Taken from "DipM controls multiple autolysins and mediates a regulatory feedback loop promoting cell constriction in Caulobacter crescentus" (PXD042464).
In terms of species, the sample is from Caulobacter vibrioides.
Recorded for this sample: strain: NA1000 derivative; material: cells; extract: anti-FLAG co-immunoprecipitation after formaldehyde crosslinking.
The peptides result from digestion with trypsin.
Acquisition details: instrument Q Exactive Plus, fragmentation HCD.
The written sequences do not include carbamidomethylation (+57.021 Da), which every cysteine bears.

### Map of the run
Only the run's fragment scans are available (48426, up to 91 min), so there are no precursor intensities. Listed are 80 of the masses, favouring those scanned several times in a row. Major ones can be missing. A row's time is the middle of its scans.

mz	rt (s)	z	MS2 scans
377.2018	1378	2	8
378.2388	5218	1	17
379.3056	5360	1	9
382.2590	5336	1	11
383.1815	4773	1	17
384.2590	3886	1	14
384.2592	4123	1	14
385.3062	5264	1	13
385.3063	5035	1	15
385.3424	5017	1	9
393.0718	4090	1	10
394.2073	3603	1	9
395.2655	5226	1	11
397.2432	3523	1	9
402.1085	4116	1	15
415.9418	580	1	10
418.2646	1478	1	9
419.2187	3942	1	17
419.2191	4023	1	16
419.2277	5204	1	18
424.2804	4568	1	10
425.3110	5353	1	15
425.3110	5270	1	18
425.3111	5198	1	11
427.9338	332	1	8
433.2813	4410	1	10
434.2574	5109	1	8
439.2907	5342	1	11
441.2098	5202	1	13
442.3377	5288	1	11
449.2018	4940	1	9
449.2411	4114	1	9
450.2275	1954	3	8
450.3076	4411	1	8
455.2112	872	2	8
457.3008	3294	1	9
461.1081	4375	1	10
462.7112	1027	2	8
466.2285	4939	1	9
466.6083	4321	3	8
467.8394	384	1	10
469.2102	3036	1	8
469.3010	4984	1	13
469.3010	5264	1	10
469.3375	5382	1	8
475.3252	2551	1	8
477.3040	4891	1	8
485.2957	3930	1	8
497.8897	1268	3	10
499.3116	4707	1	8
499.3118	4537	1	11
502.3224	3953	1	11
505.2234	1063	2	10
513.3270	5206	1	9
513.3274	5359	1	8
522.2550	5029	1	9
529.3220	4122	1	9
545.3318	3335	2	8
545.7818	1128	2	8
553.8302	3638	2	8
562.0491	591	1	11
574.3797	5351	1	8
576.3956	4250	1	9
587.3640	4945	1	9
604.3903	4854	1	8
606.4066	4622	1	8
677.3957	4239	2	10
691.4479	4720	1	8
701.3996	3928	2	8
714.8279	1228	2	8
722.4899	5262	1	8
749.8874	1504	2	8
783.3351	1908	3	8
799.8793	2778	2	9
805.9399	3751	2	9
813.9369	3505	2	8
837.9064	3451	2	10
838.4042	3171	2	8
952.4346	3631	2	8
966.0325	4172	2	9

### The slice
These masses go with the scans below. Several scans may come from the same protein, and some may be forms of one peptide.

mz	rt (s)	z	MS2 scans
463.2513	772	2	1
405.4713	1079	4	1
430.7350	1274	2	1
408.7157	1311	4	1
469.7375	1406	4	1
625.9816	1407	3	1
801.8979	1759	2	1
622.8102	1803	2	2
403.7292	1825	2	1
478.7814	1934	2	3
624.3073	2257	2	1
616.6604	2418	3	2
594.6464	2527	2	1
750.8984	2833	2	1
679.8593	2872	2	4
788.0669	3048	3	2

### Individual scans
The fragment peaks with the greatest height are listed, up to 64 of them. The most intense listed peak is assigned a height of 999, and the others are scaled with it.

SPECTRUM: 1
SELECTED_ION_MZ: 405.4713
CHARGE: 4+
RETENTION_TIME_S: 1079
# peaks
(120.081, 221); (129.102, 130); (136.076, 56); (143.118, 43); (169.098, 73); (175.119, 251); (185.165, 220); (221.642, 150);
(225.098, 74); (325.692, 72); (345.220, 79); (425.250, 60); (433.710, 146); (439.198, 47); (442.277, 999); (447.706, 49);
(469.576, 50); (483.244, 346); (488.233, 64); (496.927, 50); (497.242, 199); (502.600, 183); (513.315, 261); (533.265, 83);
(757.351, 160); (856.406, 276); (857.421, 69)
First choice: IVDRELQDHAPAVR - very strong, 99%
Fragment assignments: 169.10 [int(AP)], 175.12 [y1], 185.17 [a2], 221.64 [y4(2+)], 325.69 [y6(2+)], 425.25 [y4-NH3], 442.28 [y4], 469.58 [y12(3+)], 502.60 [y13(3+)], 513.32 [y5]

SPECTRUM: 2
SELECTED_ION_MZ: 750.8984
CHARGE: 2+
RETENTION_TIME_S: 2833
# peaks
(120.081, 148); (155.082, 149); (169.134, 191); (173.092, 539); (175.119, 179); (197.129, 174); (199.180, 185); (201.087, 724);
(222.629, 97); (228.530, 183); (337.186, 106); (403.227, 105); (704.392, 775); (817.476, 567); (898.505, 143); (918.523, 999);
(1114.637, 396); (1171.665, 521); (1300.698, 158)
First choice: AEEGPVTLSTLVER - very strong, 99%
Fragment assignments: 155.08 [int(GP)], 169.13 [int(PV-CO)], 173.09 [a2], 175.12 [y1], 197.13 [int(PV)], 201.09 [b2], 403.23 [y3], 704.39 [y6], 817.48 [y7], 918.52 [y8], 1114.64 [y10], 1171.67 [y11], 1300.70 [y12]

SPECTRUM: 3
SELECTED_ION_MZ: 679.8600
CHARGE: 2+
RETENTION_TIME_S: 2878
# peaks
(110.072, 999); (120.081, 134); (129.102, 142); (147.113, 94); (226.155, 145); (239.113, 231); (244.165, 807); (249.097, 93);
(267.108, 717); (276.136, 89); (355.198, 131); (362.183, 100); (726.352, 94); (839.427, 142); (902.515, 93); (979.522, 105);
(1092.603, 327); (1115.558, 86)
First choice: HEIAFQLFEPK - very strong, 99%
Fragment assignments: 110.07 [imm(H)], 120.08 [imm(F)], 129.10 [y1-H2O], 147.11 [y1], 226.16 [y2-H2O], 239.11 [a2], 244.17 [y2], 249.10 [b2-H2O], 267.11 [b2], 276.14 [int(FQ)], 355.20 [y3-H2O], 362.18 [b3-H2O], 726.35 [b6], 839.43 [b7], 979.52 [y8], 1092.60 [y9], 1115.56 [b9]

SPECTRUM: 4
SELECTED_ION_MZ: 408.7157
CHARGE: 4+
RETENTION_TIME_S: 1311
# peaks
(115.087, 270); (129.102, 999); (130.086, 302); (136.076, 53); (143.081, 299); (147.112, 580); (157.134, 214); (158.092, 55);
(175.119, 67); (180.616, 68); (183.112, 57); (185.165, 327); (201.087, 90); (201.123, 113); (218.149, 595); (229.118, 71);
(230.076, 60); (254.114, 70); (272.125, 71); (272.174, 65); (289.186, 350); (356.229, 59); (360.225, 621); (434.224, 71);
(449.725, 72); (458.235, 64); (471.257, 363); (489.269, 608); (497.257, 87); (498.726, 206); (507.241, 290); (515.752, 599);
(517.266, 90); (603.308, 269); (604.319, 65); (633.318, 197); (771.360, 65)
First choice: KMKDLNANDLEAAAK - very strong, 99%
Fragment assignments: 115.09 [int(AA-CO)], 129.10 [y1-H2O], 130.09 [b3(3+)], 143.08 [int(AA)], 147.11 [y1], 180.62 [y4(2+)], 201.09 [int(EA)], 201.12 [y2-NH3], 218.15 [y2], 229.12 [int(DL)], 230.08 [int(ND)], 254.11 [int(EAA-H2O)], 272.13 [int(EAA)], 289.19 [y3], 360.23 [y4], 449.73 [b8-NH3(2+)], 458.24 [b8(2+)], 471.26 [y5-H2O], 489.27 [y5], 507.24 [b9-NH3(2+)], 515.75 [b9(2+)]

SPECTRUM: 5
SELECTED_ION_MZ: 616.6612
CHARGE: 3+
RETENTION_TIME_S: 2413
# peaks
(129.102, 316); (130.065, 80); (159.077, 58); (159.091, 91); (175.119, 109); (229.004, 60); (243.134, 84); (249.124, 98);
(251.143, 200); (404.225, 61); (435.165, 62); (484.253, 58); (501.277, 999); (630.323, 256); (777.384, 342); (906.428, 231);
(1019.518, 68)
First choice: AKTKDWVLEFEPASAR - strong, 90%
Fragment assignments: 159.08 [int(AS)], 159.09 [imm(W)], 175.12 [y1], 243.13 [int(LE)], 251.14 [y5(2+)], 404.23 [y4], 484.25 [y5-NH3], 501.28 [y5], 630.32 [y6], 777.38 [y7], 906.43 [y8], 1019.52 [y9]

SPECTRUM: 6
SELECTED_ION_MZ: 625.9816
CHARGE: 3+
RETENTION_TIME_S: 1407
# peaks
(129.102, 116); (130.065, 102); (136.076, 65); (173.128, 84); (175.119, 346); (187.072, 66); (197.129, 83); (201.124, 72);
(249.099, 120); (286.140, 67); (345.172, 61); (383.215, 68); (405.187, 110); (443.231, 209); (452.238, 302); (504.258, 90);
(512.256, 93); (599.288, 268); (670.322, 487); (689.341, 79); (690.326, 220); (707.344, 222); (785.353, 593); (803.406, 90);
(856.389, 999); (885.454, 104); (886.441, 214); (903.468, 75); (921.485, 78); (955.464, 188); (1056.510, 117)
First choice: QHGVVGEITVADASEAHR - very strong, 99%
Fragment assignments: 173.13 [int(TV-CO)], 175.12 [y1], 187.07 [int(GE)], 201.12 [int(TV)], 249.10 [b2-NH3], 286.14 [int(VGE)], 345.17 [b7-H2O(2+)], 383.22 [y3], 405.19 [b4-NH3], 452.24 [b9-H2O(2+)], 504.26 [b5-NH3], 512.26 [y4], 599.29 [y5], 670.32 [y6], 689.34 [b7-H2O], 690.33 [b7-NH3], 707.34 [b7], 785.35 [y7], 803.41 [b8-NH3], 856.39 [y8], 903.47 [b9-H2O], 921.49 [b9], 955.46 [y9], 1056.51 [y10]

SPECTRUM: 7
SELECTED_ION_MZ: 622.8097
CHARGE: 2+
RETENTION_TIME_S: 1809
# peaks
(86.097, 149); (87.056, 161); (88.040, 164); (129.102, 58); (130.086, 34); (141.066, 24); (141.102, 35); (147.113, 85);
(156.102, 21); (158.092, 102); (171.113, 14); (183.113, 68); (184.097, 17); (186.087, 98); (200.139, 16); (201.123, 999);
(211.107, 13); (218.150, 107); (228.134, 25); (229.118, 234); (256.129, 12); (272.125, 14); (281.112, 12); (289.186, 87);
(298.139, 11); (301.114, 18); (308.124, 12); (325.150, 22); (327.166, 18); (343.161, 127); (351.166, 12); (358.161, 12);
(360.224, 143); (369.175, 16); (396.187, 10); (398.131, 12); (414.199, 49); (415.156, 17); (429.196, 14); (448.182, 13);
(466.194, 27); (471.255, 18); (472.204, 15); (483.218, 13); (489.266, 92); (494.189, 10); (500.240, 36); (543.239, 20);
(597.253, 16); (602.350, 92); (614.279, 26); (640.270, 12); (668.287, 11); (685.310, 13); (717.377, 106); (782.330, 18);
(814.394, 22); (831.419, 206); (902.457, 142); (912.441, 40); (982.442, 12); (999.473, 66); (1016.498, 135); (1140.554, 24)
Compared with scan 4, this peptide measures about 387.23 Da lighter. The peaks in common include that scan's y1, y2, y3, y4 and y5.
First choice: DLNANDLEAAAK - very strong, 99%
Fragment assignments: 86.10 [imm(L/I)], 87.06 [imm(N)], 88.04 [a1], 129.10 [y1-H2O], 130.09 [y1-NH3], 147.11 [y1], 158.09 [int(NA-CO)], 186.09 [int(NA)], 200.14 [y2-H2O], 201.12 [a2], 211.11 [b2-H2O], 218.15 [y2], 228.13 [int(LN)], 229.12 [b2], 272.13 [int(EAA)], 289.19 [y3], 301.11 [int(AND)], 325.15 [b3-H2O], 343.16 [b3], 358.16 [int(DLE)], 360.22 [y4], 396.19 [b4-H2O], 414.20 [b4], 415.16 [int(NAND)], 429.20 [int(DLEA)], 471.26 [y5-H2O], 472.20 [int(NDLE)], 489.27 [y5], 500.24 [y10-NH3(2+)], 602.35 [y6], 717.38 [y7], 814.39 [y8-NH3], 831.42 [y8], 902.46 [y9], 999.47 [y10-NH3], 1016.50 [y10]

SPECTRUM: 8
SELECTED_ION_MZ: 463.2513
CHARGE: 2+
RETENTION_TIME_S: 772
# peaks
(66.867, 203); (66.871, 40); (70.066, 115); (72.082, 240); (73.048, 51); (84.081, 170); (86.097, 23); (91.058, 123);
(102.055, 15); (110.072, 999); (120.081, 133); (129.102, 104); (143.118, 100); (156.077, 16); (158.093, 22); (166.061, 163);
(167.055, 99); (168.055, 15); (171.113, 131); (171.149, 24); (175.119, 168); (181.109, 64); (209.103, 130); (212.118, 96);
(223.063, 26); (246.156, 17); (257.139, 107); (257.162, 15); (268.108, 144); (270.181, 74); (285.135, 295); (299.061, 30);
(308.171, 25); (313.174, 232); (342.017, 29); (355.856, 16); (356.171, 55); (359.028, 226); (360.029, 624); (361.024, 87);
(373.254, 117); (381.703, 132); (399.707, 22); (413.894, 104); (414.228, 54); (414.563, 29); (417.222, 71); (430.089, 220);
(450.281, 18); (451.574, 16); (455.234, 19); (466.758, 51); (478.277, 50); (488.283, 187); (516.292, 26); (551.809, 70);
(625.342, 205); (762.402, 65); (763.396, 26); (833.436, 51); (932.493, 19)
First choice: none found
Seems to contain ions of: FHAVVAHHDVVR/3 at m/z 462.92, with 175.12 [y1], 285.14 [b2], 356.17 [b3], 373.25 [y3], 488.28 [y4], 625.34 [b6], 762.40 [b7], 833.44 [y7]

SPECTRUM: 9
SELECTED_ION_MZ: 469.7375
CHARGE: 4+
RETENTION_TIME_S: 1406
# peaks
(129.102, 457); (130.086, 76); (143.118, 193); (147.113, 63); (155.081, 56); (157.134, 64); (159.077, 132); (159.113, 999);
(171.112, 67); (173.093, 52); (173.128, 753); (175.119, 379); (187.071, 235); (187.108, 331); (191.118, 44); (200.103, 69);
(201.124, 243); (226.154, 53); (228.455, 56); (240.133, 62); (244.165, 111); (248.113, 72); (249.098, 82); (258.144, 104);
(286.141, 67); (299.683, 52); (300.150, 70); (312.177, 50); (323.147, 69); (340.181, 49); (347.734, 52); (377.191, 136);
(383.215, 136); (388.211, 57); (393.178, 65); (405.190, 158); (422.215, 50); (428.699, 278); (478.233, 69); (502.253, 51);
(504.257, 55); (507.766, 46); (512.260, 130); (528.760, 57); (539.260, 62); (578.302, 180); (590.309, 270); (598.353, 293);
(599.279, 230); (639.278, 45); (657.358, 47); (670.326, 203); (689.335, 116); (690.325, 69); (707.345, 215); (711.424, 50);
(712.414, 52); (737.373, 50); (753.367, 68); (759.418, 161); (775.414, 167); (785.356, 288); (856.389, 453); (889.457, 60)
The same neutral mass as scan 6, at another charge and at about the same time. Recurring here: scan 6's b7, y1, y3, y4, y5, y6, y7 and y8.
First choice: QHGVVGEITVADASEAHR - very strong, 99%
Fragment assignments: 175.12 [y1], 248.11 [b2-H2O], 249.10 [b2-NH3], 286.14 [y8(3+)], 300.15 [y5(2+)], 312.18 [y2], 323.15 [b3], 383.22 [y3], 393.18 [y7(2+)], 405.19 [b4-NH3], 422.22 [b4], 428.70 [y8(2+)], 478.23 [y9(2+)], 504.26 [b5-NH3], 512.26 [y4], 528.76 [y10(2+)], 578.30 [b6], 599.28 [y5], 670.33 [y6], 689.34 [b7-H2O], 690.33 [b7-NH3], 707.35 [b7], 785.36 [y7], 856.39 [y8]

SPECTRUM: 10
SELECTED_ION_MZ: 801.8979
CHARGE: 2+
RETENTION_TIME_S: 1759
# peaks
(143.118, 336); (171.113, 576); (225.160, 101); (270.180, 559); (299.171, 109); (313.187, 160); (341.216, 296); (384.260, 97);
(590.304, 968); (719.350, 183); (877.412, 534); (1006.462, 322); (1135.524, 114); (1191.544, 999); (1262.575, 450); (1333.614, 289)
First choice: GIVAAGQESAEPNFGR - very strong, 99%
Fragment assignments: 143.12 [a2], 171.11 [b2], 270.18 [b3], 299.17 [int(VAAG)], 341.22 [b4], 590.30 [y5], 719.35 [y6], 877.41 [y8], 1006.46 [y9], 1191.54 [y11], 1262.58 [y12], 1333.61 [y13]

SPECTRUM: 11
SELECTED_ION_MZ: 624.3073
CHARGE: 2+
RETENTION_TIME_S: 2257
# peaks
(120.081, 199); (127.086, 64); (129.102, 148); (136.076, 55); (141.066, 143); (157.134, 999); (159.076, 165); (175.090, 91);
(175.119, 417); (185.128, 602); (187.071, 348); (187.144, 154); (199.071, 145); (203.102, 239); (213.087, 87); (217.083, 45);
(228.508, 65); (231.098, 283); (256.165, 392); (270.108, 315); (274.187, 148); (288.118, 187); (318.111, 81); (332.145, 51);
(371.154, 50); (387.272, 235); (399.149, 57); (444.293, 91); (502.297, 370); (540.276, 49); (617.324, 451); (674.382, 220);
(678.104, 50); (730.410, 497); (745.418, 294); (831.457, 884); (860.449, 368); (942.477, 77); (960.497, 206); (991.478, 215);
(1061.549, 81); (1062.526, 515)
First choice: ADTETLDDLVR - very strong, 99%
Fragment assignments: 159.08 [a2], 175.12 [y1], 187.07 [b2], 199.07 [int(DT-H2O)], 203.10 [int(TE-CO)], 213.09 [int(TE-H2O)], 217.08 [int(DT)], 231.10 [int(TE)], 270.11 [b3-H2O], 274.19 [y2], 288.12 [b3], 332.15 [int(TET)], 387.27 [y3], 399.15 [b4-H2O], 502.30 [y4], 617.32 [y5], 730.41 [y6], 831.46 [y7], 960.50 [y8], 1061.55 [y9]

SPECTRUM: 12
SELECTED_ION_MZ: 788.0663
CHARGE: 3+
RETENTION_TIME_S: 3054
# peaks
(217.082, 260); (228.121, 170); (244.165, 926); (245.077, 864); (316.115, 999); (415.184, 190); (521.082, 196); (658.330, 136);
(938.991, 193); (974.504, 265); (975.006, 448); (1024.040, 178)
First choice: DEAVAYAQRHEIAFQLFEPK - strong, 90%
Fragment assignments: 217.08 [a2], 244.17 [y2], 245.08 [b2], 316.12 [b3], 415.18 [b4], 938.99 [y15(2+)], 974.50 [y16(2+)], 975.01 [y16(2+) 13C], 1024.04 [y17(2+)]

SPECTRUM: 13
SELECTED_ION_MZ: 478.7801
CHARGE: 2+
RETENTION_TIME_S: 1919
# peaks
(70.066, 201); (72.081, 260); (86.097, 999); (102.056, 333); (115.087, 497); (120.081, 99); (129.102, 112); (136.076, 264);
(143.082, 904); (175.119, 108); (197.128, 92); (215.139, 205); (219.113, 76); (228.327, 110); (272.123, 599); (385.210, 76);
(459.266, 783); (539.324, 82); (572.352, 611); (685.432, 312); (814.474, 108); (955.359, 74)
First choice: AAEILGLNR - very strong, 99%
Fragment assignments: 86.10 [imm(L/I)], 102.06 [imm(E)], 115.09 [a2], 143.08 [b2], 175.12 [y1], 272.12 [b3], 385.21 [b4], 459.27 [y4], 572.35 [y5], 685.43 [y6], 814.47 [y7]

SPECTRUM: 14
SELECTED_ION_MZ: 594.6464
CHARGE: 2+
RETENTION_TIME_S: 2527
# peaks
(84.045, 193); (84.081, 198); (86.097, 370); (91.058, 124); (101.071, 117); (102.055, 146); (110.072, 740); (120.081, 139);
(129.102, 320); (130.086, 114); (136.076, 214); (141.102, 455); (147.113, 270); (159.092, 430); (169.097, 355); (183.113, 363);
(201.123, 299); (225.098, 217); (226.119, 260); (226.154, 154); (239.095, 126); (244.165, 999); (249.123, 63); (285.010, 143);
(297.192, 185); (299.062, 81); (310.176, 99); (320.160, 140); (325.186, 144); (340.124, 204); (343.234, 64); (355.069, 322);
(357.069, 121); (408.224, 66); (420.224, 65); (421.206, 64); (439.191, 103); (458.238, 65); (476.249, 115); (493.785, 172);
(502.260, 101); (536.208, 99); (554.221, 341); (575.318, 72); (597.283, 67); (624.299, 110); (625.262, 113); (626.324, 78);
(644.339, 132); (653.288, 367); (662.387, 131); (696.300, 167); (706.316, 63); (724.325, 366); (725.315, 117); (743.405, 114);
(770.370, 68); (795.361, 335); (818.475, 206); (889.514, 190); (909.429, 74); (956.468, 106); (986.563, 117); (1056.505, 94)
First choice: no peptide assigned

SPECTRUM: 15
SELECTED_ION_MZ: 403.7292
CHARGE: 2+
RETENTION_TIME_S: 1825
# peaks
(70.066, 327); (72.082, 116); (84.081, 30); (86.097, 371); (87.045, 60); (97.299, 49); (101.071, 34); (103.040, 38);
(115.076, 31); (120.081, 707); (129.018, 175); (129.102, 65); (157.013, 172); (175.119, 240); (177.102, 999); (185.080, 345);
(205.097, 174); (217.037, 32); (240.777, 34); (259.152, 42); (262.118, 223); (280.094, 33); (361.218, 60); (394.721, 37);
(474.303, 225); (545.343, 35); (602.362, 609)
First choice: GFGALSVR - very strong, 99%
Fragment assignments: 72.08 [imm(V)], 86.10 [imm(L/I)], 120.08 [imm(F)], 175.12 [y1], 177.10 [a2], 205.10 [b2], 262.12 [b3], 361.22 [y3], 394.72 [precursor-H2O(2+)], 474.30 [y4], 545.34 [y5], 602.36 [y6]

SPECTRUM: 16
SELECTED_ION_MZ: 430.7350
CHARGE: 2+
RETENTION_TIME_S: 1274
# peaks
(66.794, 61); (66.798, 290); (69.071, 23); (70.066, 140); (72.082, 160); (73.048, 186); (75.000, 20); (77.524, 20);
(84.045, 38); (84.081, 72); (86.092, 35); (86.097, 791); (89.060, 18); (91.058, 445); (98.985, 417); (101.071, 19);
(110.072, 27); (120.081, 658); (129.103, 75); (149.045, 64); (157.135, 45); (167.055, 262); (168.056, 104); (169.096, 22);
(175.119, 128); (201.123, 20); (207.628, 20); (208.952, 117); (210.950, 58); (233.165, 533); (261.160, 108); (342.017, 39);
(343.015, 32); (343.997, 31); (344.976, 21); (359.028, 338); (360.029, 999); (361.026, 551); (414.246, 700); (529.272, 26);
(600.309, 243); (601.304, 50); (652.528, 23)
First choice: FIADPAAR - strong, 95%
Fragment assignments: 70.07 [imm(P)], 86.10 [imm(L/I)], 120.08 [imm(F)], 169.10 [int(PA)], 175.12 [y1], 207.63 [y4(2+)], 233.17 [a2], 261.16 [b2], 414.25 [y4], 529.27 [y5], 600.31 [y6]

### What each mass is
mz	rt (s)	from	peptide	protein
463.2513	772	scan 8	unknown	-
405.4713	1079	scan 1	IVDRELQDHAPAVR	ntrC
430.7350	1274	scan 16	FIADPAAR	Phytoene/squalene synthase family protein (A0A0H3CB12)
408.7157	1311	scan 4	KMKDLNANDLEAAAK	rplK
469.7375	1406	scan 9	QHGVVGEITVADASEAHR	prephenate dehydrogenase (A0A0H3CA35)
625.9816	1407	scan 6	QHGVVGEITVADASEAHR	prephenate dehydrogenase (A0A0H3CA35)
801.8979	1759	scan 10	GIVAAGQESAEPNFGR	prephenate dehydrogenase (A0A0H3CA35)
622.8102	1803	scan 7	DLNANDLEAAAK	rplK
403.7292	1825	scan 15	GFGALSVR	ihfB
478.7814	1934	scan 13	AAEILGLNR	ntrC
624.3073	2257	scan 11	ADTETLDDLVR	Phytoene/squalene synthase family protein (A0A0H3CB12)
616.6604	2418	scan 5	AKTKDWVLEFEPASAR	Electron transport complex I subunit, NADH-ubiquinone oxidoreductase (A0A0H3C847)
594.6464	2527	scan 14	unknown	-
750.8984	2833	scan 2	AEEGPVTLSTLVER	ntrC
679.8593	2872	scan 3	HEIAFQLFEPK	Electron transport complex I subunit, NADH-ubiquinone oxidoreductase (A0A0H3C847)
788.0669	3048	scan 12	DEAVAYAQRHEIAFQLFEPK	Electron transport complex I subunit, NADH-ubiquinone oxidoreductase (A0A0H3C847)

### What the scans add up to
- Scans 1, 2 and 13: 3 peptides of DNA-binding transcriptional regulator NtrC (ntrC, A0A0H3C8A1). These scans cover residues 374-401 and 446-454 of its 473 residues.
- Scans 3, 5 and 12: 3 peptides of Electron transport complex I subunit, NADH-ubiquinone oxidoreductase (CCNA_01453, A0A0H3C847). These scans cover residues 18-33 and 59-78 of its 101 residues.
- Scans 4 and 7: 2 peptides of Large ribosomal subunit protein uL11 (rplK, B8H0P4). These scans cover residues 113-127 of its 143 residues.
- Scans 6, 9 and 10: 2 peptides of prephenate dehydrogenase (CCNA_02307, A0A0H3CA35). These scans cover residues 29-46 and 292-307 of its 312 residues.
- Scans 11 and 16: 2 peptides of Phytoene/squalene synthase family protein (CCNA_02066, A0A0H3CB12). These scans cover residues 2-12 and 24-31 of its 237 residues.